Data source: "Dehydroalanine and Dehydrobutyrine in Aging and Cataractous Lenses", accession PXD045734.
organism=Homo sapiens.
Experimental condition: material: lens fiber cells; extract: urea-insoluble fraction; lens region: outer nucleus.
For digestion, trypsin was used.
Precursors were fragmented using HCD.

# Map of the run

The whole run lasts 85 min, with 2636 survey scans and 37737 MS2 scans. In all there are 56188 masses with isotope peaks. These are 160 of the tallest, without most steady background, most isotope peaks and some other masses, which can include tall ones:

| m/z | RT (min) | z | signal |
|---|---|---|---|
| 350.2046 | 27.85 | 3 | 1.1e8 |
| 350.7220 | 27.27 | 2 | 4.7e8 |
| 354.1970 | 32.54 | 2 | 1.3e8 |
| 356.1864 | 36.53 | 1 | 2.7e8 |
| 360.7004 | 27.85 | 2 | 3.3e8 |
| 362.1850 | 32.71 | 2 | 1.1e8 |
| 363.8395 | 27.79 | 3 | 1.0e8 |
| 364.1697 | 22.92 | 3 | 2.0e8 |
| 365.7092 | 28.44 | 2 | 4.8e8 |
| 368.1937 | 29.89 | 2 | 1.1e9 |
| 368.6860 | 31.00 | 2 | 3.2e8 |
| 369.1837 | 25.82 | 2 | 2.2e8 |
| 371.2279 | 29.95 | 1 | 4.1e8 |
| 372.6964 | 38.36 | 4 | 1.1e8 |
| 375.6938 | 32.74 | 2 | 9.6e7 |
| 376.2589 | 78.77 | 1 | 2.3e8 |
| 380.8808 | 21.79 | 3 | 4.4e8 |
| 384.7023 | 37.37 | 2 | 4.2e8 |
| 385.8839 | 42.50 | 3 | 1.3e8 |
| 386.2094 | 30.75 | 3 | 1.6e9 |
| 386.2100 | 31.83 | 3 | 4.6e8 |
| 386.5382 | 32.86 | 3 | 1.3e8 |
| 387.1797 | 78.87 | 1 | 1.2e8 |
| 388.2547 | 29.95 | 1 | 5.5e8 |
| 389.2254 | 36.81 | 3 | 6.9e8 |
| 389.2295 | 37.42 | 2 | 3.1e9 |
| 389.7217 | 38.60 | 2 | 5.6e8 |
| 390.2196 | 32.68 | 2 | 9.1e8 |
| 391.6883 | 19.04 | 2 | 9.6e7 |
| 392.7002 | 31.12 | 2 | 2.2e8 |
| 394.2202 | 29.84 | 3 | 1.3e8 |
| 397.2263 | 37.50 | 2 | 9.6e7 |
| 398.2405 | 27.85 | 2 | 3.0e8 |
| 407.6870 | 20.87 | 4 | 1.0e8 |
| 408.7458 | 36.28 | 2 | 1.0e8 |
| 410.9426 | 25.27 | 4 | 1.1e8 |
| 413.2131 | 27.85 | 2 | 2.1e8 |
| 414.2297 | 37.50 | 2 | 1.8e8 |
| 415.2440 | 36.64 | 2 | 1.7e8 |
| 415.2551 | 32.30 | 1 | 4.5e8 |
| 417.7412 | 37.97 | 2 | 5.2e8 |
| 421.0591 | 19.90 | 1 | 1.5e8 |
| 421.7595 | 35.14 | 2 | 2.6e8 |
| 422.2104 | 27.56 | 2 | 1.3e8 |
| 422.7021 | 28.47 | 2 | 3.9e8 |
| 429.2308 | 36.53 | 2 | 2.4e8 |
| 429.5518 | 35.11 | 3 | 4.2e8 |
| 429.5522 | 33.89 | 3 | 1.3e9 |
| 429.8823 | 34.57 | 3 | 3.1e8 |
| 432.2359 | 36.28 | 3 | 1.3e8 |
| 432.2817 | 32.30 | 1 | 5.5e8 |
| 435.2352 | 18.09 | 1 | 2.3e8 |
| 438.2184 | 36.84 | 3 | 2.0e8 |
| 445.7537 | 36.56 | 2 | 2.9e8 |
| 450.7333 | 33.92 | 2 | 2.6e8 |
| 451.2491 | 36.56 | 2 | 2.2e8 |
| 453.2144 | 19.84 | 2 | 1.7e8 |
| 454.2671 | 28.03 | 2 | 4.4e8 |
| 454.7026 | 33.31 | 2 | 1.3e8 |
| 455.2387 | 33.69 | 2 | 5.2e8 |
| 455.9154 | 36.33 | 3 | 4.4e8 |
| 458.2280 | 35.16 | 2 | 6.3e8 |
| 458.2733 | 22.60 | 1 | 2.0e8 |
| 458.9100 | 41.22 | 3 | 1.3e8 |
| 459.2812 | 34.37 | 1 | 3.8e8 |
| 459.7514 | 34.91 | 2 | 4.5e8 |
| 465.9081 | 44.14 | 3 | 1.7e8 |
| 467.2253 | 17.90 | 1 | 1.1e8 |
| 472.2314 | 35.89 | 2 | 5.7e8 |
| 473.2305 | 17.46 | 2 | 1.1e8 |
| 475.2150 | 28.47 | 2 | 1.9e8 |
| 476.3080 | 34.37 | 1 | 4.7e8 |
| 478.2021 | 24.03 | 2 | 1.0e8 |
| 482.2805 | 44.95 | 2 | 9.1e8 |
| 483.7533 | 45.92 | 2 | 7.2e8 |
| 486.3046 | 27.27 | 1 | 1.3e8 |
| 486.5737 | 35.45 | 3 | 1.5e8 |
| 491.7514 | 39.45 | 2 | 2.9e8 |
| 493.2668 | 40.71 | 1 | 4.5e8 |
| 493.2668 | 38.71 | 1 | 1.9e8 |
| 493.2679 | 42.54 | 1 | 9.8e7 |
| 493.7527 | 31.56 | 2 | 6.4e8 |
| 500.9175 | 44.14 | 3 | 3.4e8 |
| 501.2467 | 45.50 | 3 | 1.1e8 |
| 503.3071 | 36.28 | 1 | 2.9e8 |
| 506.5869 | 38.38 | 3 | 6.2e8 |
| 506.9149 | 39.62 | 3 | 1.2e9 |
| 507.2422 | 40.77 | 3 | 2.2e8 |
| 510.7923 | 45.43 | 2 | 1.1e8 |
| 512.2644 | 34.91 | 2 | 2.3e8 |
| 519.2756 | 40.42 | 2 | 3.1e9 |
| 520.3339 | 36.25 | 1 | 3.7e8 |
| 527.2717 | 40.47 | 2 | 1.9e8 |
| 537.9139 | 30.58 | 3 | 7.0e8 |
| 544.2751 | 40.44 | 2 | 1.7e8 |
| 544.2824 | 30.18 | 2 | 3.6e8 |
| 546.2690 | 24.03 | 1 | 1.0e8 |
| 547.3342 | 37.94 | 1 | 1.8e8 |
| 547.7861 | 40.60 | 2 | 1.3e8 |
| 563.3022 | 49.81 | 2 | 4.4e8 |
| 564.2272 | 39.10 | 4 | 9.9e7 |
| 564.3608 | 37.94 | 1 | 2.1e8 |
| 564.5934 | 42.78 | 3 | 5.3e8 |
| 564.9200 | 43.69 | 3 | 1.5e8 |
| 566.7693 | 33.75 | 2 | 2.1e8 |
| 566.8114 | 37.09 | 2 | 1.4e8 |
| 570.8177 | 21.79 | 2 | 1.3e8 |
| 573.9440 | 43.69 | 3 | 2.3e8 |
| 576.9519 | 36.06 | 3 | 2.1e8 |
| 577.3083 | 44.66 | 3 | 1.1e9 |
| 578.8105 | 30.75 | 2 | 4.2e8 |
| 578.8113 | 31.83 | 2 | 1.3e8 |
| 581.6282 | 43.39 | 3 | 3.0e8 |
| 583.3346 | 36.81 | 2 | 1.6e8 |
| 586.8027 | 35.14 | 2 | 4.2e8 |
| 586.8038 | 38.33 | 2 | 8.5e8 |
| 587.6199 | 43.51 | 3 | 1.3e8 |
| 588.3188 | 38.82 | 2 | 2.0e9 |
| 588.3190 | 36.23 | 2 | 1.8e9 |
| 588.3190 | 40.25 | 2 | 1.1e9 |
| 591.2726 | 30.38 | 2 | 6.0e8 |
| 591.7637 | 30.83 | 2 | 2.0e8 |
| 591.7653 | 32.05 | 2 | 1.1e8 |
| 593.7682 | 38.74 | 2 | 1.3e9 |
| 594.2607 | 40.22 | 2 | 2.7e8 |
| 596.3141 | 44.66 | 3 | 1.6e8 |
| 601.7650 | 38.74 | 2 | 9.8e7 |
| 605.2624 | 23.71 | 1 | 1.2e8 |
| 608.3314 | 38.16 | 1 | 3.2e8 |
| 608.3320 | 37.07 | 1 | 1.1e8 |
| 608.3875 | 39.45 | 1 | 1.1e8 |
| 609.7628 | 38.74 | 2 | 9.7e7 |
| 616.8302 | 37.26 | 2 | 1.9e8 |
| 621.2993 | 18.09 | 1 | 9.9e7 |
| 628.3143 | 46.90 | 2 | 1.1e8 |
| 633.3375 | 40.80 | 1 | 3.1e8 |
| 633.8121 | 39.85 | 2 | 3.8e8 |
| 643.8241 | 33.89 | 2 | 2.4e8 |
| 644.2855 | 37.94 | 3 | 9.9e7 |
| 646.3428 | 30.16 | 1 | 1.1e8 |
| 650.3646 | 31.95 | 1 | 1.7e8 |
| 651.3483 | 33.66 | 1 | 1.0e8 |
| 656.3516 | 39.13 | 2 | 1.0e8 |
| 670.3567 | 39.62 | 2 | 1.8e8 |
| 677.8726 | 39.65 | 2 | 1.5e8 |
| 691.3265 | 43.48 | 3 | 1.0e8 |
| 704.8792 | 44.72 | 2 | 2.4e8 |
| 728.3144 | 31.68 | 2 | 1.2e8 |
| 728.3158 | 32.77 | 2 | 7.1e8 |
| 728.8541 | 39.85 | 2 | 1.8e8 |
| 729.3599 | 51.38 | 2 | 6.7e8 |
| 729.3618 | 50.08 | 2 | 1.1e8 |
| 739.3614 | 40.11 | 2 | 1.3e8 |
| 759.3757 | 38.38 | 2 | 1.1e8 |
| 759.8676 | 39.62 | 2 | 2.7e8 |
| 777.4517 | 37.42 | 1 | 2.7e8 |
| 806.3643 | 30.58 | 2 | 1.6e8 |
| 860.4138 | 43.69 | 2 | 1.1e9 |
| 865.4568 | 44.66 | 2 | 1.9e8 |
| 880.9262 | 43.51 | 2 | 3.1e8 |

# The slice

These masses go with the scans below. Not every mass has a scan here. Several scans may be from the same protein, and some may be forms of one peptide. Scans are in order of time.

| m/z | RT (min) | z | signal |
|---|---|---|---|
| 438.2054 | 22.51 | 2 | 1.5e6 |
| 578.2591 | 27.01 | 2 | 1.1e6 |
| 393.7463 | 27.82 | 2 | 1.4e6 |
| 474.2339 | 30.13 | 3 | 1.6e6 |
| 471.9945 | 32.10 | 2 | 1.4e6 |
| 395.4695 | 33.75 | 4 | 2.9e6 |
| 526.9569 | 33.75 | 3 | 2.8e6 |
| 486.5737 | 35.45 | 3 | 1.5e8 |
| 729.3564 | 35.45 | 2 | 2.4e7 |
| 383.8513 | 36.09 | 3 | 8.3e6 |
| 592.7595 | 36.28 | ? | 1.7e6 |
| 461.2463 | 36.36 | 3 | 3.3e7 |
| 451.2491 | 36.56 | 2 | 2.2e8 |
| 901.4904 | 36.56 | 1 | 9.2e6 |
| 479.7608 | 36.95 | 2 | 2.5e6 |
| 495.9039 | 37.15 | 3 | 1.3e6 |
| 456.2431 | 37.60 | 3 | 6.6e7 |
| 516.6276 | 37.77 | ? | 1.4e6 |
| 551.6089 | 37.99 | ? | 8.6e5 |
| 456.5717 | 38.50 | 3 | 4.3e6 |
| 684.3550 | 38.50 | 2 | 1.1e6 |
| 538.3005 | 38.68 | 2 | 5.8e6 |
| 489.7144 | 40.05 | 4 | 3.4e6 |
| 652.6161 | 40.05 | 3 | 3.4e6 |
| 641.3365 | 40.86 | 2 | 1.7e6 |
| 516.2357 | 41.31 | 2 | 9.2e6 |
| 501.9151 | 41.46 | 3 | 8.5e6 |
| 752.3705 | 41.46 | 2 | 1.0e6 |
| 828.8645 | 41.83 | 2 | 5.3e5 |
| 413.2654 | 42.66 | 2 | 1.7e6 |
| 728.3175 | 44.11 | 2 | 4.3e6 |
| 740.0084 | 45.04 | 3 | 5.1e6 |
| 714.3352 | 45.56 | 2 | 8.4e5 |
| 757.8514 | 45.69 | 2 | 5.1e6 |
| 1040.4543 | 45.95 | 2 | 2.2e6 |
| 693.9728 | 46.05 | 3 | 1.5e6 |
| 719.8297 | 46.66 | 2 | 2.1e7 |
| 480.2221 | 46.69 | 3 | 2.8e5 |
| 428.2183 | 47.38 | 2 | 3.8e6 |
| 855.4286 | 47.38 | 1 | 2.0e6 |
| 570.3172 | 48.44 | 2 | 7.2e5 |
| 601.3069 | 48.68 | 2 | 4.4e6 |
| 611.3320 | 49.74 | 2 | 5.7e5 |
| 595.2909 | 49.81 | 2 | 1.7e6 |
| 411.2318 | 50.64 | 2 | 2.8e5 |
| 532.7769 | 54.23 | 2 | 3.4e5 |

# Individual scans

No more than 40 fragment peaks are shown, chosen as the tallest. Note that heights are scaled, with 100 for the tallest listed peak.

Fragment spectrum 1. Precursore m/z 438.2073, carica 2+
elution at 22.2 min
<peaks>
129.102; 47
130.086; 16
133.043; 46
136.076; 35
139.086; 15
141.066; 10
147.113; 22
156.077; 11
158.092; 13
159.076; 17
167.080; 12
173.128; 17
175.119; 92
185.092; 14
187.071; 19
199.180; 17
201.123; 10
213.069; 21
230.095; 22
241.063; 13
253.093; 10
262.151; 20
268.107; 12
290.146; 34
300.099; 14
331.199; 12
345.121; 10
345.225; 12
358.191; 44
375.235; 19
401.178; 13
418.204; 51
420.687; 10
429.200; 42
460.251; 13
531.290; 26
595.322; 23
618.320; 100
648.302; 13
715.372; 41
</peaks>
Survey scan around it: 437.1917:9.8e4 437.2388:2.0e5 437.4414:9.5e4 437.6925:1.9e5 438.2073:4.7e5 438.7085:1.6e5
Peptide call: C[Carbamidomethyl]PSIQDR [very high]
Protein: Gamma-crystallin C (CRYGC, P07315)
What each peak is: a1 133.043; y1-NH3 158.092; internal PS-H2O 167.080; internal SI-CO 173.128; y1 175.119; internal PS 185.092; internal SI 201.123; a2 230.095; y2 290.146; b3 345.121; y6++ 358.191; y3-NH3 401.178; y3 418.204; parent-H2O++ 429.200; y4 531.290; y5 618.320; y6 715.372

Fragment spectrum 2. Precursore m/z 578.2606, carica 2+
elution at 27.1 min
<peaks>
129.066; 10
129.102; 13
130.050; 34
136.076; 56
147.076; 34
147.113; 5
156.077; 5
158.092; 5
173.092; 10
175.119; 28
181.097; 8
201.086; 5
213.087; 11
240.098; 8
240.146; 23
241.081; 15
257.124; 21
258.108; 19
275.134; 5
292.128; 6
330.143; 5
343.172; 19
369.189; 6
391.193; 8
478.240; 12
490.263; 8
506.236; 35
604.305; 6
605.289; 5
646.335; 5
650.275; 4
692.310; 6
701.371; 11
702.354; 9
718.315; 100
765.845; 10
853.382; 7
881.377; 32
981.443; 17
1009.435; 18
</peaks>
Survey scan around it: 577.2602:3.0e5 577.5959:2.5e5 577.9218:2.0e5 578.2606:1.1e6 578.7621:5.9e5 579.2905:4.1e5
Peptide call: RGEYPDYQQ [very high]
Protein: Gamma-crystallin C (CRYGC, P07315) (or a close relative)
What each peak is: y1-H2O 129.066; y1-NH3 130.050; immonium Y 136.076; y1 147.076; internal PD 213.087; y2-H2O 257.124; y2-NH3 258.108; y2 275.134; internal YQ 292.128; b3 343.172; a4 478.240; b4 506.236; y5 650.275; b6 718.315; a7 853.382; b7 881.377; a8 981.443; b8 1009.435

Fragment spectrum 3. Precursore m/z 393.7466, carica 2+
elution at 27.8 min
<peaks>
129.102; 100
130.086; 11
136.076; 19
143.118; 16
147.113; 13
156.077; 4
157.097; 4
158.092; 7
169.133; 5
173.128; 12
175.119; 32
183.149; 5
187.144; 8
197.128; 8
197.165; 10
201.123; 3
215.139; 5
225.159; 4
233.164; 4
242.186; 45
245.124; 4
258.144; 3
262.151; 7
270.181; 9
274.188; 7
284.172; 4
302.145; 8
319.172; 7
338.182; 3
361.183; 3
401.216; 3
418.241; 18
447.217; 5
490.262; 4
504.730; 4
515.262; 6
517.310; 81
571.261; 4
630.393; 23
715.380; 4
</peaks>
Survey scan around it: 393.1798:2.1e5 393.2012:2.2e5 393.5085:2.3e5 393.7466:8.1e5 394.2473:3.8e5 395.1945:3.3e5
Peptide call: [Carbamidomethyl]-VIVVGSR [high]
Protein: Quinone oxidoreductase (CRYZ, Q08257)
What each peak is: a1 129.102; b1 157.097; y1-NH3 158.092; y1 175.119; a2 242.186; y2-NH3 245.124; y2 262.151; b2 270.181; y3-NH3 302.145; y3 319.172; y4-NH3 401.216; y4 418.241; y5 517.310; y6 630.393

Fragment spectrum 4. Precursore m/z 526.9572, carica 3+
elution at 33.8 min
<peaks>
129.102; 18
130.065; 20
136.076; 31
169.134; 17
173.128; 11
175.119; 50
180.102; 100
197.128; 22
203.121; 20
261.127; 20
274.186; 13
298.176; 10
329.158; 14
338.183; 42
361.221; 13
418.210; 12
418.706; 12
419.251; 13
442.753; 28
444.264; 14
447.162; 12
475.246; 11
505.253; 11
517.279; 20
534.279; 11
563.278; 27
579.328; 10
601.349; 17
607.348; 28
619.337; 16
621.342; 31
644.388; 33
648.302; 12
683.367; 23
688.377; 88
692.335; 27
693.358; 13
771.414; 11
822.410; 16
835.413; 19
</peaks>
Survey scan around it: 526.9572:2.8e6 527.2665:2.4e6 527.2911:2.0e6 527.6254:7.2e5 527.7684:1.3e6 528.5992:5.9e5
Peptide call: GRQYLLRPQEYR [very high]
Protein: Gamma-crystallin C (CRYGC, P07315)
What each peak is: immonium Y 136.076; y1 175.119; y2 338.183; b7++ 444.264; b4 505.253; y9++ 619.337; b10++ 621.342; y10++ 683.367; y5 692.335

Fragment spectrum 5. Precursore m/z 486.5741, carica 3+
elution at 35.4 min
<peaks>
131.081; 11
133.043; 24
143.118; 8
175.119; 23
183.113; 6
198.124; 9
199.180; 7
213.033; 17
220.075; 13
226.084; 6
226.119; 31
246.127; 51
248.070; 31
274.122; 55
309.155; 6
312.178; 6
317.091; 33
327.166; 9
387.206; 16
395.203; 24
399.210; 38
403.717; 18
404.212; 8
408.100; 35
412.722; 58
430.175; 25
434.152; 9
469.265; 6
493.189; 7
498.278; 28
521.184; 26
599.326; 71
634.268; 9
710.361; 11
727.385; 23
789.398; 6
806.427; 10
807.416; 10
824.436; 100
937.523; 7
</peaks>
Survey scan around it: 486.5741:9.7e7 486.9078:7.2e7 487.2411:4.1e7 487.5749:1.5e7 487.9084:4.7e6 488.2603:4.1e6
Peptide call: SC[Carbamidomethyl]C[Carbamidomethyl]LIPQTVSHR [very high]
Protein: Gamma-crystallin C (CRYGC, P07315)
What each peak is: immonium C(cam) 133.043; y1 175.119; internal PQ-CO 198.124; a2 220.075; internal PQ 226.119; internal C[Carbamidomethyl]L-CO 246.127; b2 248.070; internal C[Carbamidomethyl]L 274.122; internal PQT-H2O 309.155; y2 312.178; internal PQT 327.166; internal C[Carbamidomethyl]LI 387.206; y3 399.210; y7-H2O++ 403.717; y7-NH3++ 404.212; b3 408.100; y7++ 412.722; internal C[Carbamidomethyl]C[Carbamidomethyl]L 434.152; y8++ 469.265; a4 493.189; y4 498.278; b4 521.184; y5 599.326; b5 634.268; y6-NH3 710.361; y6 727.385; y7-H2O 806.427; y7-NH3 807.416; y7 824.436; y8 937.523

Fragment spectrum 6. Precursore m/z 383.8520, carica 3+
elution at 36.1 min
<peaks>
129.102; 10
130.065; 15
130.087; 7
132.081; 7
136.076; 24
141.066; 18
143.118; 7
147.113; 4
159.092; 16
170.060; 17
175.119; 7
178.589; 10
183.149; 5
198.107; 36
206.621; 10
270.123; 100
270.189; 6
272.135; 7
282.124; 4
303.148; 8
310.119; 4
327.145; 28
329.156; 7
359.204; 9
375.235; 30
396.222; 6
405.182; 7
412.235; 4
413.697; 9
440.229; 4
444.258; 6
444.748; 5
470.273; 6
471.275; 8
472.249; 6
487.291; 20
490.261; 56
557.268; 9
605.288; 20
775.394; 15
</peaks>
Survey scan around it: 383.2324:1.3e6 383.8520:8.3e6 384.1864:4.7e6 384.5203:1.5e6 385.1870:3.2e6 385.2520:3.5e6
Peptide call: not identified

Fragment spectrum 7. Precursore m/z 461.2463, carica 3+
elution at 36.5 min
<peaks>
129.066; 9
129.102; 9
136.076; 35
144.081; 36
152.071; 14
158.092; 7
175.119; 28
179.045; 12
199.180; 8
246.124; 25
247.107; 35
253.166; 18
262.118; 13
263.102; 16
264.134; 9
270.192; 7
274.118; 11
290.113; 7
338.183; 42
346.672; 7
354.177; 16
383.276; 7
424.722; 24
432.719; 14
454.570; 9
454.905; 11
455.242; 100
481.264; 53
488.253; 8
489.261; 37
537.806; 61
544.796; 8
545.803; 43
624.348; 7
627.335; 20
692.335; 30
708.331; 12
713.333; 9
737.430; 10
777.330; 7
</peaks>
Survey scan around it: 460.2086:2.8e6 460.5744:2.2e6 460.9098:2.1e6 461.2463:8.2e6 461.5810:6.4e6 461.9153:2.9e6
Peptide call: QYLLRP[Oxidation]QEYR [very low]
Protein: Gamma-crystallin C (CRYGC, P07315), if the peptide is right
What each peak is: immonium Y 136.076; y1-NH3 158.092; y1 175.119; a2 264.134; internal LR 270.192; b2-H2O 274.118; y2 338.183; internal LLR 383.276; y6++ 432.719; parent-H2O+++ 455.242; y7++ 489.261; y8++ 545.803; y9++ 627.335; y5 708.331

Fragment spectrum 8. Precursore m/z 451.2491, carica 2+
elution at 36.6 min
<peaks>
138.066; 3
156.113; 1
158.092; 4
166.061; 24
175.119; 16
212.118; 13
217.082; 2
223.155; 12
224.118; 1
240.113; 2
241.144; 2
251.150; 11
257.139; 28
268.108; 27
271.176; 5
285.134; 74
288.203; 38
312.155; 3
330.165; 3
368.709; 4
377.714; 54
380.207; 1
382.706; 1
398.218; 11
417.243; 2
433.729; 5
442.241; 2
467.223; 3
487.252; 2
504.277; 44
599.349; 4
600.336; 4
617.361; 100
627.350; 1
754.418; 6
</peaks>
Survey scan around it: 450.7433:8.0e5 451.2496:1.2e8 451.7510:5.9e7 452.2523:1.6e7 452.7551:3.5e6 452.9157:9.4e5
Peptide call: FHLSEIR [very high]
Protein: Gamma-crystallin C (CRYGC, P07315)
What each peak is: y1-NH3 158.092; y1 175.119; internal SE 217.082; internal HL-CO 223.155; internal HL 251.150; a2 257.139; y2-NH3 271.176; b2 285.134; y2 288.203; internal LSE-H2O 312.155; internal LSE 330.165; y6-H2O++ 368.709; y6++ 377.714; b3-H2O 380.207; b3 398.218; y3 417.243; parent-H2O++ 442.241; internal HLSE 467.223; y4-NH3 487.252; y4 504.277; y5-H2O 599.349; y5-NH3 600.336; y5 617.361; y6 754.418

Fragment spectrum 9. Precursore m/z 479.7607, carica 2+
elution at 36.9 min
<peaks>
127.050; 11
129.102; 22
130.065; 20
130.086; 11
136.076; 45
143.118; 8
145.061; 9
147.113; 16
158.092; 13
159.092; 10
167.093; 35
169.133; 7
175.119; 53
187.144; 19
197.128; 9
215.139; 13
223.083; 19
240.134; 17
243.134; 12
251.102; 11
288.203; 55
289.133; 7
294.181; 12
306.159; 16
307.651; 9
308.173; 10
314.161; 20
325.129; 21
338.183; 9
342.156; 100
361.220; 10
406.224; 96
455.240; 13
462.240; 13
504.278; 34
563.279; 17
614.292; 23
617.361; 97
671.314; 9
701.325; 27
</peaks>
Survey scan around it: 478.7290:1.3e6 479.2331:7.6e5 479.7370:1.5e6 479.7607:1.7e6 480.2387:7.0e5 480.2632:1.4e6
Against scan 8, the neutral mass is about 57.02 Da heavier. Shared peaks include scan 8's y1, y2, y4 and y5. Shifted by that mass, divided by the ion's charge: that scan's b2 to 342.156, b3 to 455.240, y6++ to 406.224.
Peptide call: FH[Carbamidomethyl]LSEIR [high]
Protein: Gamma-crystallin C (CRYGC, P07315)
What each peak is: y1-NH3 158.092; y1 175.119; internal EI-CO 215.139; internal EI 243.134; y2 288.203; internal H[Carbamidomethyl]L 308.173; a2 314.161; b2 342.156; y6++ 406.224; b3 455.240; y4 504.278; y5 617.361; b5 671.314

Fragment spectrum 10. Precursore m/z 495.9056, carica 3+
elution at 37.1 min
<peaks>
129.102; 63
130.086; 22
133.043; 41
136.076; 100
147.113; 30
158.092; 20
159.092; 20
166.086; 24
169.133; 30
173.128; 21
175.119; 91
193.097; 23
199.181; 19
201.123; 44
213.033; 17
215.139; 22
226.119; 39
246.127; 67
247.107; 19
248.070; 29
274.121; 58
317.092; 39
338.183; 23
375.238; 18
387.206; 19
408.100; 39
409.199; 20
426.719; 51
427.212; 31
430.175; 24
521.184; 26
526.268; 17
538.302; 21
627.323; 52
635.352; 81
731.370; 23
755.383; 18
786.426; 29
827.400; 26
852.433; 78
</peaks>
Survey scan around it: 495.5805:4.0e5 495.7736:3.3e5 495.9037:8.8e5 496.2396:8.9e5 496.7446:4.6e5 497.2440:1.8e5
Against scan 5, the neutral mass is about 27.99 Da heavier. The peaks in common include scan 5's b2, b3, b4 and y1. Moved by the same mass, divided by the ion's charge: scan 5's y4 to 526.268, y5 to 627.323, y6 to 755.383, y7 to 852.433, y7++ to 426.719.
Peptide call: SC[Carbamidomethyl]C[Carbamidomethyl]LIPQTVS[Formyl]HR [high]
Protein: Gamma-crystallin C (CRYGC, P07315)
What each peak is: immonium C(cam) 133.043; y1-NH3 158.092; y1 175.119; b2 248.070; internal C[Carbamidomethyl]LI 387.206; b3 408.100; y3-H2O 409.199; y7++ 426.719; b4 521.184; y4 526.268; y5 627.323; y6 755.383; y7 852.433

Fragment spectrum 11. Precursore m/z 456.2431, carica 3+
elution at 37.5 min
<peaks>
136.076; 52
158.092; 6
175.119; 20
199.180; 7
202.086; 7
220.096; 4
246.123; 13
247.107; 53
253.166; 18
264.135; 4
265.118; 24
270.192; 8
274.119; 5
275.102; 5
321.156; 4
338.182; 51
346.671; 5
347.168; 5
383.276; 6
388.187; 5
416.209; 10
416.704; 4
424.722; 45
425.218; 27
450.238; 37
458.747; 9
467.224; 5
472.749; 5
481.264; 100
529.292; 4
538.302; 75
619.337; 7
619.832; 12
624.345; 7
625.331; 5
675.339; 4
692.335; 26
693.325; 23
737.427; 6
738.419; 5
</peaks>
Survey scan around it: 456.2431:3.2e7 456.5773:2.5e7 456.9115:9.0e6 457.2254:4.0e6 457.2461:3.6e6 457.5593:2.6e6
Against scan 4, this peptide measures about 212.14 Da lighter. The peaks in common include scan 4's y1, y2, y5 and y9++.
Peptide call: Q[Deamidated]YLLRPQEYR [moderate]; alternatively QYLLRPQ[Deamidated]EYR [very low]
Protein: Gamma-crystallin C (CRYGC, P07315), if the peptide is right
What each peak is (best match): immonium Y 136.076; y1-NH3 158.092; y1 175.119; a2 265.118; internal LR 270.192; b2-H2O 275.102; y2-NH3 321.156; y2 338.182; y5++ 346.671; internal LLR 383.276; b3-H2O 388.187; y6-NH3++ 416.209; y6++ 424.722; parent-H2O+++ 450.238; y3 467.224; y7-NH3++ 472.749; y7++ 481.264; y8-NH3++ 529.292; y9++ 619.337; y5 692.335

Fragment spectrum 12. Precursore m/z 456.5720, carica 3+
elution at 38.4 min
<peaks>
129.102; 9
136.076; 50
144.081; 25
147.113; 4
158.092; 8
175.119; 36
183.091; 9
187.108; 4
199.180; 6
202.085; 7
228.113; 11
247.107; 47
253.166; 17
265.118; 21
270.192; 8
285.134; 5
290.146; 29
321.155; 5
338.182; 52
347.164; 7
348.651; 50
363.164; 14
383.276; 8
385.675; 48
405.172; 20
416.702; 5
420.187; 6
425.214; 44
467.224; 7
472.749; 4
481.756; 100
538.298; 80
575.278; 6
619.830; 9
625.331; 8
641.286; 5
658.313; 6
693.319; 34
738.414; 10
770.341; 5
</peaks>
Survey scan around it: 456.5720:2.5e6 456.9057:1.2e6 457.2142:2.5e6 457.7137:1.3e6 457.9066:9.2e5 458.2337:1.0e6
Peptide call: Q[Deamidated]YLLRPQ[Deamidated]EYR [high]
Protein: Gamma-crystallin C (CRYGC, P07315)
What each peak is: immonium Y 136.076; y1-NH3 158.092; y1 175.119; a2 265.118; internal LR 270.192; y2-NH3 321.155; y2 338.182; y5++ 347.164; internal LLR 383.276; y6-NH3++ 416.702; y6++ 425.214; y3 467.224; y7-H2O++ 472.749; y7++ 481.756; y8++ 538.298; y9++ 619.830; y5 693.319

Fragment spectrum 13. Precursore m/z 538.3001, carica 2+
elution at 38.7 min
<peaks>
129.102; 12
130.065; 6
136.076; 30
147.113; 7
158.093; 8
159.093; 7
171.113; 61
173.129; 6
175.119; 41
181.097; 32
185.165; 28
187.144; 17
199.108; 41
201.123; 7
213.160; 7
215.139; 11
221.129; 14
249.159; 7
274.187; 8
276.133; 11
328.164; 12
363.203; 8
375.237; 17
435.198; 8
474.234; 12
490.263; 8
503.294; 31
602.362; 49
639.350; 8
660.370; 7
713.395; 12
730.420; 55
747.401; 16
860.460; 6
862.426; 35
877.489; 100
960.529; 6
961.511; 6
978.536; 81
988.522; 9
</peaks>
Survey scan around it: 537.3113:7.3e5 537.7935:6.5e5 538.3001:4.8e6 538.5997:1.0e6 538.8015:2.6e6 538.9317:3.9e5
Peptide call: PTFQVQSIR [very high]
Protein: Beta-crystallin A4 (CRYBA4, P53673)
What each peak is: y1-NH3 158.093; a2 171.113; internal SI-CO 173.129; y1 175.119; b2-H2O 181.097; b2 199.108; internal SI 201.123; internal FQ 276.133; b3-H2O 328.164; y3 375.237; b4 474.234; y4 503.294; y5 602.362; y6-NH3 713.395; y6 730.420; y7-NH3 860.460; y7 877.489; y8-H2O 960.529; y8-NH3 961.511; y8 978.536

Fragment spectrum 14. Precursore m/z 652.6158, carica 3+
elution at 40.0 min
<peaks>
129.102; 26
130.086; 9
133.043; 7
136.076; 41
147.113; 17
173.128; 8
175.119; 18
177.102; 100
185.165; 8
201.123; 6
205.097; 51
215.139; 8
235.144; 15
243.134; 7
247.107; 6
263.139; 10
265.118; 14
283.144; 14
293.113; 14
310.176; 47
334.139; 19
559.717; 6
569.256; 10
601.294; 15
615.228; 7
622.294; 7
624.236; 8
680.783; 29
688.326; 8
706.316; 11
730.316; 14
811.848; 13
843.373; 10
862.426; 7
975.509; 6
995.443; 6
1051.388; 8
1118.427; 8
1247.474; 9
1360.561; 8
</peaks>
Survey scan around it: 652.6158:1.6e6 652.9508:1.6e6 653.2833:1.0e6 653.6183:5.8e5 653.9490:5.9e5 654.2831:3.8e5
Peptide call: GFQ[Deamidated]YVLEC[Carbamidomethyl]DHHSGDYK [very high]
Protein: Beta-crystallin A4 (CRYBA4, P53673)
What each peak is: y1-H2O 129.102; y1-NH3 130.086; immonium C(cam) 133.043; immonium Y 136.076; y1 147.113; a2 177.102; b2 205.097; internal LE-CO 215.139; internal YV-CO 235.144; internal LE 243.134; internal YV 263.139; internal Q[Deamidated]Y-CO 265.118; internal Q[Deamidated]Y 293.113; y2 310.176; b3 334.139; y9++ 559.717; y5 569.256; y10++ 624.236; y11++ 680.783; y6 706.316; y12++ 730.316; y13++ 811.848; y7 843.373; y9 1118.427; y10 1247.474; y11 1360.561

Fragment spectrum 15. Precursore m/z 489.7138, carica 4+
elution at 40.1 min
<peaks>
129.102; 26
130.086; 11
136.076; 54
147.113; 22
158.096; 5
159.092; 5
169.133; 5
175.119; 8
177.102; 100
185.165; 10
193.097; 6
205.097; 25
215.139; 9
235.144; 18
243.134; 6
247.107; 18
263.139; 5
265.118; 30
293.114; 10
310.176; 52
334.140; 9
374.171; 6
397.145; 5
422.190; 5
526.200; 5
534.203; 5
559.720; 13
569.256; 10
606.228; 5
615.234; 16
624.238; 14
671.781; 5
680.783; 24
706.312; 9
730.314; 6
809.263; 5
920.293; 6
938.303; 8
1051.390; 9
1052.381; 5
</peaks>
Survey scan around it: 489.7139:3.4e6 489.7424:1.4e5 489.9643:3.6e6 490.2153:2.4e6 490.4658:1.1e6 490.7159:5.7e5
Same neutral mass as scan 14, in a different charge state and at about the same time. Shared peaks include scan 14's y1, y2, y5, y6, y9++, y10++, y11++ and y12++.
Peptide call: GFQ[Deamidated]YVLEC[Carbamidomethyl]DHHSGDYK [high]
Protein: Beta-crystallin A4 (CRYBA4, P53673)
What each peak is: y1-H2O 129.102; y1-NH3 130.086; immonium Y 136.076; y1 147.113; a2 177.102; b2 205.097; internal LE-CO 215.139; internal YV-CO 235.144; internal LE 243.134; internal YV 263.139; internal Q[Deamidated]Y-CO 265.118; internal Q[Deamidated]Y 293.114; y2 310.176; b3 334.140; internal HSGD 397.145; y7++ 422.190; y9++ 559.720; y5 569.256; y10-H2O++ 615.234; y10++ 624.238; y11-H2O++ 671.781; y11++ 680.783; y6 706.312; y12++ 730.314

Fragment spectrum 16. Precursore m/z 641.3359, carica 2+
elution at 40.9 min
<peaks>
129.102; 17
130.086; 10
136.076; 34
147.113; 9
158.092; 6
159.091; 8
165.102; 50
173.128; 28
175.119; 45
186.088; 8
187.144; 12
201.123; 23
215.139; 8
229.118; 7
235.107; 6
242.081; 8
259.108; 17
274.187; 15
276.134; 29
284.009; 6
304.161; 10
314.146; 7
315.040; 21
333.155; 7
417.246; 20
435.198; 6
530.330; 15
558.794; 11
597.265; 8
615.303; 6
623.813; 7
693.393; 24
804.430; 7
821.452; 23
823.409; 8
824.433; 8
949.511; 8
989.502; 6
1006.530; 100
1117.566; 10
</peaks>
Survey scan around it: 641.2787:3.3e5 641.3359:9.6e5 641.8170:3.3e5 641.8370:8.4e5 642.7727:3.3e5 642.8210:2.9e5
Peptide call: FQGQQYILER [very high]
Protein: Beta-crystallin A4 (CRYBA4, P53673)
What each peak is: immonium Y 136.076; y1-NH3 158.092; y1 175.119; internal QG 186.088; b2-NH3 259.108; b2 276.134; y2 304.161; internal QGQ 314.146; b3 333.155; y3 417.246; y4 530.330; y9-H2O++ 558.794; y5 693.393; y6-NH3 804.430; y6 821.452; y7 949.511; y8-NH3 989.502; y8 1006.530; y9-NH3 1117.566

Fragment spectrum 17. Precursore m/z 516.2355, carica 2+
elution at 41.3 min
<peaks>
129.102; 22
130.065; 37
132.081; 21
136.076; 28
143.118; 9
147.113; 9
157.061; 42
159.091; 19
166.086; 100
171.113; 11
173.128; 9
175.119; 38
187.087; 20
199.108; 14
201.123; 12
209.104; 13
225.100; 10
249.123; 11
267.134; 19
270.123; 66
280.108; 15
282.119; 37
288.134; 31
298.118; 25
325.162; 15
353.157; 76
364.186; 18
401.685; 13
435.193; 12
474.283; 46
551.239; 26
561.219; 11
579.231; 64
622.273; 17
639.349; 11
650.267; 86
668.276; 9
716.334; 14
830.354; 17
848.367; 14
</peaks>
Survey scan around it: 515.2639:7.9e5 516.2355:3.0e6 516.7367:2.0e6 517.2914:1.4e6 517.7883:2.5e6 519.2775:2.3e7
Peptide call: EWGSHAPTF [very high]
Protein: Beta-crystallin A4 (CRYBA4, P53673)
What each peak is: immonium W 159.091; y1 166.086; y2-H2O 249.123; y2 267.134; internal GSH 282.119; a2 288.134; b2-H2O 298.118; internal GSHA 353.157; y3 364.186; b5-H2O 579.231; b6-H2O 650.267; b6 668.276; y7 716.334; b8-H2O 848.367

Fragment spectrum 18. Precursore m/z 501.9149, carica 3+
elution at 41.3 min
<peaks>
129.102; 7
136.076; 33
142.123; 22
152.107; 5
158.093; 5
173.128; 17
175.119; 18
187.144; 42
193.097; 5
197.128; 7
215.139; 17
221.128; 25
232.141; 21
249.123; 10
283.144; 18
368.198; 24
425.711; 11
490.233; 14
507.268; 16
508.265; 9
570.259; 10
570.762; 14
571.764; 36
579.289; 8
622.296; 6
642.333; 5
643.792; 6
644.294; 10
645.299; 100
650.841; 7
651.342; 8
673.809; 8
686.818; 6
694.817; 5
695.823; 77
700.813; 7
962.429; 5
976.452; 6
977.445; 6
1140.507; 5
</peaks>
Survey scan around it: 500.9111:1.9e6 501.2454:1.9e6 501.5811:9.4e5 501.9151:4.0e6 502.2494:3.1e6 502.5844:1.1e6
Peptide call: ITFYEDRAFQ[Deamidated]GR [high]
Protein: Gamma-crystallin C (CRYGC, P07315) (or a close relative)
What each peak is: immonium Y 136.076; y1-NH3 158.093; y1 175.119; a2 187.144; b2-H2O 197.128; b2 215.139; internal TF-CO 221.128; y2 232.141; internal TF 249.123; y6++ 368.198; y7++ 425.711; y8++ 490.233; y9++ 571.764; y5 579.289; y10++ 645.299; y11-H2O++ 686.818; y11++ 695.823; y8-NH3 962.429

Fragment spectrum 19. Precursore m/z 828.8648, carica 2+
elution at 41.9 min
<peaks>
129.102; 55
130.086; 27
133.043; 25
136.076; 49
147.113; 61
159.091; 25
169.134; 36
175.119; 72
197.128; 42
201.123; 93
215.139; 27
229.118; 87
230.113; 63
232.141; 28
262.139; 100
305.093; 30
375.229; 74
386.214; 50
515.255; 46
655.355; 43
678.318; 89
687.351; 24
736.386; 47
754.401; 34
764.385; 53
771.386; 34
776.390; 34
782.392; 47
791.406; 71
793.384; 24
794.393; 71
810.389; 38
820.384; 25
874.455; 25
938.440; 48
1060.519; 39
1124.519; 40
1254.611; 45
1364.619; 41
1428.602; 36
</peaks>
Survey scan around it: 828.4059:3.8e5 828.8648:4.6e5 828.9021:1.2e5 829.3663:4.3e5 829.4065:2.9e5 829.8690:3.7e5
Peptide call: VESGC[Carbamidomethyl]WM[Oxidation]LYERPN [low]; alternatively VESGC[Carbamidomethyl]WM[Oxidation]IYERPN [low]
Protein: Gamma-crystallin C (CRYGC, P07315) (or a close relative)
What each peak is (best match): immonium C(cam) 133.043; immonium Y 136.076; immonium W 159.091; a2 201.123; b2 229.118; y2 230.113; internal SGC[Carbamidomethyl] 305.093; y3 386.214; y4 515.255; y5 678.318; y6 791.406; y7 938.440; y8-CH4SO 1060.519; y8 1124.519; y11 1428.602

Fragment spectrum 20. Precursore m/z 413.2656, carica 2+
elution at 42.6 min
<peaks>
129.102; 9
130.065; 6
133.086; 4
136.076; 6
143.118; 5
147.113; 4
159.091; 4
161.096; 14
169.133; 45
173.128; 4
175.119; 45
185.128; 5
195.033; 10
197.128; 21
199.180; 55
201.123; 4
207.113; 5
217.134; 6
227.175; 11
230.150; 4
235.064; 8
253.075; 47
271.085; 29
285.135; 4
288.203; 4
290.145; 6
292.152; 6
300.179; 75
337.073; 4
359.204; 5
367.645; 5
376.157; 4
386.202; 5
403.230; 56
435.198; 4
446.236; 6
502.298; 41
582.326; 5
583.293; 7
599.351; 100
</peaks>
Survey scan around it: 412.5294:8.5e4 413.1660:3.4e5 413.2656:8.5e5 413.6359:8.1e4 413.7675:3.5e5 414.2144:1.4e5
Peptide call: LLPVLDR [low]; alternatively LIPVLDR [low]
Protein: Quinone oxidoreductase PIG3 (TP53I3, Q53FA7) (or a close relative)
What each peak is (best match): internal PV-CO 169.133; y1 175.119; internal PV 197.128; a2 199.180; b2 227.175; y2 290.145; y5++ 300.179; y3-NH3 386.202; y3 403.230; y4 502.298; y5-NH3 582.326; y5 599.351

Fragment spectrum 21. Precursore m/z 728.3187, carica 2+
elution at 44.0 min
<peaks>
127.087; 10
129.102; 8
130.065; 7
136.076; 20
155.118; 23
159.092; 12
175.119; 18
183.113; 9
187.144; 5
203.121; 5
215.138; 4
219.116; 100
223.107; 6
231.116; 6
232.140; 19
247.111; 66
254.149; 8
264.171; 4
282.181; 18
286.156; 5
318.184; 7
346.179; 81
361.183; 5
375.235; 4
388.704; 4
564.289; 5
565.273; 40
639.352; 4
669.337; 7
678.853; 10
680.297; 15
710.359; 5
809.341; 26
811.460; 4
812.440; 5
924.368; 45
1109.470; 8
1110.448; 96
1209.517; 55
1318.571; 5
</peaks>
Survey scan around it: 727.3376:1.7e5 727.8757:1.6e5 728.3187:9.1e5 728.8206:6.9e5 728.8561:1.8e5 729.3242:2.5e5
Peptide call: M[Oxidation]VVWDEDGFQ[Deamidated]GR [very high]
Protein: Beta-crystallin A4 (CRYBA4, P53673)
What each peak is: immonium W 159.092; y1 175.119; b2-CH4SO 183.113; a2 219.116; y2 232.140; b2 247.111; b3-CH4SO 282.181; internal VW 286.156; a3 318.184; b3 346.179; y3 361.183; y5 565.273; y6 680.297; y7 809.341; y8 924.368; y9 1110.448; y10 1209.517

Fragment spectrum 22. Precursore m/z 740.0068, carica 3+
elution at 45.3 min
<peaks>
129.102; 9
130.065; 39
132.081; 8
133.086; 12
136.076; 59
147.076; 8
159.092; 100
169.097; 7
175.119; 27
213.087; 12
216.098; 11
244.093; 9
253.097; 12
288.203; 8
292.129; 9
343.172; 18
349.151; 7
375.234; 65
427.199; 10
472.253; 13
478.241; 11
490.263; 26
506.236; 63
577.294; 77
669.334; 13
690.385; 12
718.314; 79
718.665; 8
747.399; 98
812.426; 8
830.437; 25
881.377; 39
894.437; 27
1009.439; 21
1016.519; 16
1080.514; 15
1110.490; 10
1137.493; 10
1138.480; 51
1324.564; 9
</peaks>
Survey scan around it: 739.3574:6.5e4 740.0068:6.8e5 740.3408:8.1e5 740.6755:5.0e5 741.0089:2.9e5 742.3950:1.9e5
Compared with scan 2, the neutral mass is about 1062.49 Da heavier. Recurring here: scan 2's b3, b4, b6, b7 and b8.
Peptide call: RGEYPDYQQ[Deamidated]WM[Oxidation]GLSDSIR [moderate]; alternatively RGEYPDYQQWM[Oxidation]GLSDSIR as its M+1 isotope [very low]
Protein: Gamma-crystallin C (CRYGC, P07315) (or a close relative)
What each peak is (best match): immonium Y 136.076; immonium W 159.092; y1 175.119; internal PD 213.087; y2 288.203; internal YQ 292.129; b3 343.172; y3 375.234; y4-H2O 472.253; a4 478.241; y4 490.263; b4 506.236; y5 577.294; y6 690.385; b6 718.314; parent-CH4SO+++ 718.665; y7 747.399; y8-CH4SO 830.437; b7 881.377; y8 894.437; b8 1009.439; y9-CH4SO 1016.519; y9 1080.514; a9 1110.490; b9 1138.480; b10 1324.564

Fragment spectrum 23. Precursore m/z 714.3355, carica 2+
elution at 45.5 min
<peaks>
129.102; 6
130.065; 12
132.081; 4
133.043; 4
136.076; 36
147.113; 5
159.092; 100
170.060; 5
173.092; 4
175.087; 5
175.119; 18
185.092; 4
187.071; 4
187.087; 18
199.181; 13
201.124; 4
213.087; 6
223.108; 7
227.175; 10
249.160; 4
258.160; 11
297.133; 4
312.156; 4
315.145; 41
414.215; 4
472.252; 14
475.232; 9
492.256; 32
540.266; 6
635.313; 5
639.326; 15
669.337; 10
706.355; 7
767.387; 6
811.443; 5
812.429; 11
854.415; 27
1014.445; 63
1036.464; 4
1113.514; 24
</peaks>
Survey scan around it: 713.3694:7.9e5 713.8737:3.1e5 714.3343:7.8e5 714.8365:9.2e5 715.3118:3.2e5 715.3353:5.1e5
Peptide call: GAWVC[Carbamidomethyl]SQFPGYR [very high]
Protein: Beta-crystallin A4 (CRYBA4, P53673)
What each peak is: immonium C(cam) 133.043; immonium Y 136.076; immonium W 159.092; y1 175.119; b3-H2O 297.133; b3 315.145; b4 414.215; y4-NH3 475.232; y4 492.256; y5 639.326; y6 767.387; y7 854.415; y8 1014.445; y9 1113.514

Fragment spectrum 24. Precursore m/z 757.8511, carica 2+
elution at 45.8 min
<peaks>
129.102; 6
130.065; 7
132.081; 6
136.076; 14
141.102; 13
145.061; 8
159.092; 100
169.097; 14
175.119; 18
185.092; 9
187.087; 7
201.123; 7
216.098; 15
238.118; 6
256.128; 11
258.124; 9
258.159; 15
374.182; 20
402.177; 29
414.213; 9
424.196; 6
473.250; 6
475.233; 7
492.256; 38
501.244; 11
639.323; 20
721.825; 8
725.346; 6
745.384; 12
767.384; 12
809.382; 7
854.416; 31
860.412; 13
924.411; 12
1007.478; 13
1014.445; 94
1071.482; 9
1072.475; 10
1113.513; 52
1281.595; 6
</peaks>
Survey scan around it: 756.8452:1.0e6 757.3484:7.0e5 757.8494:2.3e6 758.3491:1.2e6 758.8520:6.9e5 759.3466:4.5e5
Relative to scan 23, the neutral mass is about 87.03 Da heavier. Recurring here: that scan's y1, y4, y5, y6, y7, y8 and y9. Moved by the same mass: that scan's b3 to 402.177 (b4 here), b4 to 501.244 (b5 here).
Peptide call: SGAWVC[Carbamidomethyl]SQFPGYR [very high]
Protein: Beta-crystallin A4 (CRYBA4, P53673)
What each peak is: immonium Y 136.076; b2 145.061; immonium W 159.092; y1 175.119; b3 216.098; internal AW 258.124; a4 374.182; b4 402.177; internal GAWV 414.213; a5 473.250; y4-NH3 475.233; y4 492.256; b5 501.244; y5 639.323; y6 767.384; y7 854.416; y8 1014.445; y9 1113.513

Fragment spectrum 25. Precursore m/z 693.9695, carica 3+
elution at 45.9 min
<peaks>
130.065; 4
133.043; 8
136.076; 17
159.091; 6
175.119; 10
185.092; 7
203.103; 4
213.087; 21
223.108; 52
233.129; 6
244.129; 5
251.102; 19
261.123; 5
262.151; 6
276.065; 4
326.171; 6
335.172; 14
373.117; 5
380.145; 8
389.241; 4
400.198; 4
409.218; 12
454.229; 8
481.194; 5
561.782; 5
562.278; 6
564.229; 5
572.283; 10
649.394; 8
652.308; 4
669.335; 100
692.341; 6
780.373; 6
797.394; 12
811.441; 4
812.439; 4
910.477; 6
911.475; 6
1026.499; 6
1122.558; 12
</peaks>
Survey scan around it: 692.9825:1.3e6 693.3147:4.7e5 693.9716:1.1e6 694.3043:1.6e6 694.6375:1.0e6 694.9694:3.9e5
Peptide call: SYETTTDC[Carbamidomethyl]PN[Deamidated]LQPYFSR [high]
Protein: Gamma-crystallin C (CRYGC, P07315)
What each peak is: immonium C(cam) 133.043; immonium Y 136.076; y1 175.119; internal PN[Deamidated]-CO 185.092; internal TT 203.103; internal PN[Deamidated] 213.087; a2 223.108; internal PY-CO 233.129; b2 251.102; internal PY 261.123; y2 262.151; internal DC[Carbamidomethyl] 276.065; internal PN[Deamidated]L 326.171; y5++ 335.172; internal DC[Carbamidomethyl]P 373.117; b3 380.145; y3 409.218; internal PN[Deamidated]LQ 454.229; b4 481.194; y9++ 561.782; b5-H2O 564.229; y4 572.283; y5-NH3 652.308; y5 669.335; y6-NH3 780.373; y6 797.394; y7 910.477; y7 13C 911.475; y9 1122.558

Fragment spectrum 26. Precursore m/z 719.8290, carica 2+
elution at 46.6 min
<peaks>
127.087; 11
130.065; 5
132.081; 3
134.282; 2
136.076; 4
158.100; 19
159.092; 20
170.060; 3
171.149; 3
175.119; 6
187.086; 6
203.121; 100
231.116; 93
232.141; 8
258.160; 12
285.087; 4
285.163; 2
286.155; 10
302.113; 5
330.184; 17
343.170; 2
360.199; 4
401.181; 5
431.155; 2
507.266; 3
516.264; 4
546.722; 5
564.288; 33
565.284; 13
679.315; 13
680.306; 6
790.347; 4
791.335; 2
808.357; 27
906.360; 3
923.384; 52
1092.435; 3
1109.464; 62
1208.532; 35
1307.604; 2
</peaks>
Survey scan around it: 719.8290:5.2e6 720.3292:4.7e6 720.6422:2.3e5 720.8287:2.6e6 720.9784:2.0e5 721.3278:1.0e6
Peptide call: MVVWDEDGFQGR [very high]
Protein: Beta-crystallin A4 (CRYBA4, P53673)
What each peak is: immonium W 159.092; y1 175.119; a2 203.121; b2 231.116; y2 232.141; internal VW-CO 258.160; internal VW 286.155; internal WD 302.113; b3 330.184; y3-NH3 343.170; y3 360.199; internal VWD 401.181; internal WDE 431.155; y4 507.266; b4 516.264; y9-NH3++ 546.722; y5 564.288; y6 679.315; y7-H2O 790.347; y7-NH3 791.335; y7 808.357; y8-NH3 906.360; y8 923.384; y9-NH3 1092.435; y9 1109.464; y10 1208.532; y11 1307.604

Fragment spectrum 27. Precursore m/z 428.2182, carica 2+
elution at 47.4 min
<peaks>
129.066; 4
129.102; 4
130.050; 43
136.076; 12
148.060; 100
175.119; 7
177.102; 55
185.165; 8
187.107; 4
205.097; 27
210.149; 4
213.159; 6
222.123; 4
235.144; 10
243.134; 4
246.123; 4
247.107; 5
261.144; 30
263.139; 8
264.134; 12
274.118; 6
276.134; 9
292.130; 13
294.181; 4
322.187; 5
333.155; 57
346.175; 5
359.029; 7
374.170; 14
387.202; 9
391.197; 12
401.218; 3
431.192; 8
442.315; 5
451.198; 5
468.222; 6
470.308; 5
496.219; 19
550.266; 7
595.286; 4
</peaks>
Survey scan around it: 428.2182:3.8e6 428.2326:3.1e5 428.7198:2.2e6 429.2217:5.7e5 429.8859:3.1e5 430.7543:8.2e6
Peptide call: GFQYVLE [high]
Protein: Beta-crystallin A4 (CRYBA4, P53673)
What each peak is: y1-H2O 130.050; immonium Y 136.076; y1 148.060; a2 177.102; internal VL-CO 185.165; b2 205.097; internal VL 213.159; internal YV-CO 235.144; y2-H2O 243.134; y2 261.144; internal YV 263.139; internal QY-CO 264.134; internal FQ 276.134; internal QY 292.130; b3 333.155; internal QYV 391.197; a4 468.222; b4 496.219; b5 595.286

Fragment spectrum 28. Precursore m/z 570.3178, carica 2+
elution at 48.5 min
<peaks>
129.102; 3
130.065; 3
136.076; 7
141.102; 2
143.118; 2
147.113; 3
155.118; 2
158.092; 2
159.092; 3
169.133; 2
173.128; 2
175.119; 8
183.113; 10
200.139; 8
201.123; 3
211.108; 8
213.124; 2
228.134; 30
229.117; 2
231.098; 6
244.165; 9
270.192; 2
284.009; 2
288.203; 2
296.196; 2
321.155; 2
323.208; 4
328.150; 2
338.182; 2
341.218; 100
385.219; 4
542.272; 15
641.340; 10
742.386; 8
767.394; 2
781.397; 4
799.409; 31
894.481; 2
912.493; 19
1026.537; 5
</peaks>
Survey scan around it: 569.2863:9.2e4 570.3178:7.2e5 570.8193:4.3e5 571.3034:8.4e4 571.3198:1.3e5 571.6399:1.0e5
Peptide call: LNLGTVGFYR [very high]
Protein: Puromycin-sensitive aminopeptidase (NPEPPS, P55786)
What each peak is: immonium Y 136.076; y1-NH3 158.092; internal TV-CO 173.128; y1 175.119; internal TV-H2O 183.113; a2 200.139; internal TV 201.123; b2-NH3 211.108; b2 228.134; y2-NH3 321.155; b3-H2O 323.208; y2 338.182; b3 341.218; y4 542.272; y5 641.340; y6 742.386; y7-H2O 781.397; y7 799.409; y8-H2O 894.481; y8 912.493; y9 1026.537

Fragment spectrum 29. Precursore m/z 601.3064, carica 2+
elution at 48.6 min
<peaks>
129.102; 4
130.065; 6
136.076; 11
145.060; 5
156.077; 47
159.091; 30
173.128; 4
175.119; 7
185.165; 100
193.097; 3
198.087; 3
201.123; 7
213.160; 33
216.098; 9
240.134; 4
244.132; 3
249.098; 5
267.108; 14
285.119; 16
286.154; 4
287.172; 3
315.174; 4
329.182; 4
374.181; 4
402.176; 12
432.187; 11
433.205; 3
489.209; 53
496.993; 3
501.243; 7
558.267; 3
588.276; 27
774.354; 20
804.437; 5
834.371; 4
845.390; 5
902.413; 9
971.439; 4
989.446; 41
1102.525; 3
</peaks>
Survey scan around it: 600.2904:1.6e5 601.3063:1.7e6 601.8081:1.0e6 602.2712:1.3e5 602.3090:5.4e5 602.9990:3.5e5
Peptide call: VLSGAWVGFEH [very high]
Protein: Beta-crystallin A4 (CRYBA4, P53673)
What each peak is: internal SG 145.060; y1 156.077; immonium W 159.091; internal LS-CO 173.128; a2 185.165; internal SGA-H2O 198.087; internal LS 201.123; b2 213.160; internal SGA 216.098; y2-H2O 267.108; y2 285.119; internal WV 286.154; internal LSGA 329.182; internal SGAW 402.176; y3 432.187; internal VGFE 433.205; y4 489.209; y5 588.276; y6 774.354; y7 845.390; y8 902.413; y9-H2O 971.439; y9 989.446; y10 1102.525

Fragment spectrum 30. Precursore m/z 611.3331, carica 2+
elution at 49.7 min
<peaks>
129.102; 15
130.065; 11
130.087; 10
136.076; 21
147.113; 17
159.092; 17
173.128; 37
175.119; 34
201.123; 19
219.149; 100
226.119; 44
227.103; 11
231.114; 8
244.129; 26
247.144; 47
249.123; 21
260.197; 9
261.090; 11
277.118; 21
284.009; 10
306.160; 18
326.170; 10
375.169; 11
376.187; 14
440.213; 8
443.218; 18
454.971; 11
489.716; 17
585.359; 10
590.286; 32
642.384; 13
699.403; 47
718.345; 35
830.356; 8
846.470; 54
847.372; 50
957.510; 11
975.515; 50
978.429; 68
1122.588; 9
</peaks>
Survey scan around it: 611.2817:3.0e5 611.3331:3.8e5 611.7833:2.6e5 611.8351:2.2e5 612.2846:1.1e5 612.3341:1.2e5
Peptide call: VFEFGGPEVLK [very high]
Protein: Quinone oxidoreductase (CRYZ, Q08257)
What each peak is: y1-H2O 129.102; y1-NH3 130.087; y1 147.113; a2 219.149; b2 247.144; y2 260.197; internal PEV 326.170; b3 376.187; y5 585.359; y6 642.384; y7 699.403; y8 846.470; y9-H2O 957.510; y9 975.515; y10 1122.588

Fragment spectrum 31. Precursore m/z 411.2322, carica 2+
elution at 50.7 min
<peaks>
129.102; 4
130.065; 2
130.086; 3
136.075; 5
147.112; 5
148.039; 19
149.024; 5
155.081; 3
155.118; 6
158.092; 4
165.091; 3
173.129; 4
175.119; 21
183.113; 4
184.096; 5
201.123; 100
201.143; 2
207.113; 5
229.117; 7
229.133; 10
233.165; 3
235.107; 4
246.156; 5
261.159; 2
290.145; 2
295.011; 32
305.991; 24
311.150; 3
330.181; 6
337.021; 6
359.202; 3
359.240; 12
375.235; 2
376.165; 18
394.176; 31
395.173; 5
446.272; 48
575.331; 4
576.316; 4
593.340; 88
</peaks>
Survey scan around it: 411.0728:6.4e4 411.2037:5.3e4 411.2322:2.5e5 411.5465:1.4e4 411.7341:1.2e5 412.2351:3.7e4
Peptide call: DLFSLAR [very high]
Protein: Puromycin-sensitive aminopeptidase (NPEPPS, P55786)
What each peak is: y1-NH3 158.092; y1 175.119; a2 201.123; internal FS-CO 207.113; b2 229.117; internal LF-CO 233.165; internal FS 235.107; y2 246.156; internal LF 261.159; y3 359.240; y4 446.272; y5-H2O 575.331; y5-NH3 576.316; y5 593.340

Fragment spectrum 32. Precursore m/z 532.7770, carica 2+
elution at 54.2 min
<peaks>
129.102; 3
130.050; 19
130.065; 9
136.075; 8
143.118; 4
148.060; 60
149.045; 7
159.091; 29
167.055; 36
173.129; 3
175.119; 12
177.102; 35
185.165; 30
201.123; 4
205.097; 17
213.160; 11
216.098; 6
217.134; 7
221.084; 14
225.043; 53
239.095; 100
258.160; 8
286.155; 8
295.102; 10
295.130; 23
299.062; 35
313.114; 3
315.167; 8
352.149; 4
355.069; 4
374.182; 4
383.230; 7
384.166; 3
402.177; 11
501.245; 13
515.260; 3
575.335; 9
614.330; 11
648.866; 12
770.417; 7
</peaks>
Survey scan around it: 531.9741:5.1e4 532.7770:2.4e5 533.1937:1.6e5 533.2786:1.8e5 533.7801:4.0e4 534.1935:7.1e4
Relative to scan 29, the neutral mass is about 137.06 Da lighter. Recurring here: that scan's b2. Shifted by that mass: scan 29's y2 to 148.060 (y1 here), y3 to 295.130 (y2 here), y4 to 352.149 (y3 here).
Peptide call: VLSGAWVGFE [very high]
Protein: Beta-crystallin A4 (CRYBA4, P53673)
What each peak is: y1-H2O 130.050; y1 148.060; immonium W 159.091; a2 185.165; b2 213.160; internal SGA 216.098; y2 295.130; y3 352.149; internal SGAW 402.177; b6 614.330; b8 770.417

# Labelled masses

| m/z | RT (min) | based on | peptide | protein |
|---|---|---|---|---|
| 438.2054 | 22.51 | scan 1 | C[Carbamidomethyl]PSIQDR | CRYGC |
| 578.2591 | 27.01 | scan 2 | RGEYPDYQQ | CRYGC (or a close relative) |
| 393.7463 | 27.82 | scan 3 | [Carbamidomethyl]-VIVVGSR | CRYZ |
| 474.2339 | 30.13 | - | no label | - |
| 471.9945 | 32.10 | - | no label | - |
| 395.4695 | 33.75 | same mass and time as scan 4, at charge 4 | GRQYLLRPQEYR | CRYGC |
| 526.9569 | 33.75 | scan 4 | GRQYLLRPQEYR | CRYGC |
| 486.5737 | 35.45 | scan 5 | SC[Carbamidomethyl]C[Carbamidomethyl]LIPQTVSHR | CRYGC |
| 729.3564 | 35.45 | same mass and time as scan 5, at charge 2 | SC[Carbamidomethyl]C[Carbamidomethyl]LIPQTVSHR | CRYGC |
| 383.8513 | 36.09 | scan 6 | no label | - |
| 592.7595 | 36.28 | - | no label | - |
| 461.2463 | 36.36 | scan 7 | QYLLRP[Oxidation]QEYR (only a guess) | CRYGC, if the peptide is right |
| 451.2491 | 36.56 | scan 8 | FHLSEIR | CRYGC |
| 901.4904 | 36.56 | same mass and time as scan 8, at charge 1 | FHLSEIR | CRYGC |
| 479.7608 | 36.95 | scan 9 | FH[Carbamidomethyl]LSEIR | CRYGC |
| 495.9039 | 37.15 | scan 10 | SC[Carbamidomethyl]C[Carbamidomethyl]LIPQTVS[Formyl]HR | CRYGC |
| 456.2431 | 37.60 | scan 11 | Q[Deamidated]YLLRPQEYR (uncertain) | CRYGC, if the peptide is right |
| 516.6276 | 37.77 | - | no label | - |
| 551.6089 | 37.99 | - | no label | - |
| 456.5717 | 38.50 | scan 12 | Q[Deamidated]YLLRPQ[Deamidated]EYR | CRYGC |
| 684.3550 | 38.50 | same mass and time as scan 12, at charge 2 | Q[Deamidated]YLLRPQ[Deamidated]EYR | CRYGC |
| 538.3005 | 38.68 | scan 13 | PTFQVQSIR | CRYBA4 |
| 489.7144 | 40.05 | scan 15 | GFQ[Deamidated]YVLEC[Carbamidomethyl]DHHSGDYK | CRYBA4 |
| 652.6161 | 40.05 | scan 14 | GFQ[Deamidated]YVLEC[Carbamidomethyl]DHHSGDYK | CRYBA4 |
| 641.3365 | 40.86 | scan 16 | FQGQQYILER | CRYBA4 |
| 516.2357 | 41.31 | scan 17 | EWGSHAPTF | CRYBA4 |
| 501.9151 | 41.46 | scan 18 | ITFYEDRAFQ[Deamidated]GR | CRYGC (or a close relative) |
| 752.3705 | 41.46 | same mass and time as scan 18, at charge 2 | ITFYEDRAFQ[Deamidated]GR | CRYGC (or a close relative) |
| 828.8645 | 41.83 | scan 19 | VESGC[Carbamidomethyl]WM[Oxidation]LYERPN (I or L uncertain) | CRYGC (or a close relative) |
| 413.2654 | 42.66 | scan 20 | LLPVLDR (I or L uncertain) | TP53I3 (or a close relative) |
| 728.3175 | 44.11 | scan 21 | M[Oxidation]VVWDEDGFQ[Deamidated]GR | CRYBA4 |
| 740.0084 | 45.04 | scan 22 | RGEYPDYQQ[Deamidated]WM[Oxidation]GLSDSIR (uncertain) | CRYGC (or a close relative) |
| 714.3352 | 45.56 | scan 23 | GAWVC[Carbamidomethyl]SQFPGYR | CRYBA4 |
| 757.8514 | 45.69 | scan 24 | SGAWVC[Carbamidomethyl]SQFPGYR | CRYBA4 |
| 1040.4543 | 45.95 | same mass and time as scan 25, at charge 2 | SYETTTDC[Carbamidomethyl]PN[Deamidated]LQPYFSR | CRYGC |
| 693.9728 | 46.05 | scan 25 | SYETTTDC[Carbamidomethyl]PN[Deamidated]LQPYFSR | CRYGC |
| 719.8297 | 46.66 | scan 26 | MVVWDEDGFQGR | CRYBA4 |
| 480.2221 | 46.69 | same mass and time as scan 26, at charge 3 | MVVWDEDGFQGR | CRYBA4 |
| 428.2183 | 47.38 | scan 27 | GFQYVLE | CRYBA4 |
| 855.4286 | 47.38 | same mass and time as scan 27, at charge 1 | GFQYVLE | CRYBA4 |
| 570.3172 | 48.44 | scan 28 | LNLGTVGFYR | NPEPPS |
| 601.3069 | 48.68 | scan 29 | VLSGAWVGFEH | CRYBA4 |
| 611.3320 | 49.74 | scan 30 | VFEFGGPEVLK | CRYZ |
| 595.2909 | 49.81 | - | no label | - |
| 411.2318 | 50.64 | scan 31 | DLFSLAR | NPEPPS |
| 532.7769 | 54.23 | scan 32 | VLSGAWVGFE | CRYBA4 |

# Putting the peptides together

- Scans 1, 2, 4, 5, 8, 9, 10, 12, 18, 19, 22 and 25: 10 peptides of Gamma-crystallin C (CRYGC, P07315). These scans cover residues 4-32, 38-50, 60-89, 109-122 and 141-152 of its 174 residues. 4 of the peptides could also come from a close relative. Scans 7 and 11 may belong here too.
- Scans 3 and 30: 2 peptides of Quinone oxidoreductase (CRYZ, Q08257). These scans cover residues 13-23 and 243-249 of its 329 residues.
- Scans 13, 14, 15, 16, 17, 21, 23, 24, 26, 27, 29 and 32: 10 peptides of Beta-crystallin A4 (CRYBA4, P53673). These scans cover residues 14-25, 49-59, 62-71, 146-174 and 178-192 of its 196 residues.
- Scans 28 and 31: 2 peptides of Puromycin-sensitive aminopeptidase (NPEPPS, P55786). These scans cover residues 581-590 and 621-627 of its 919 residues.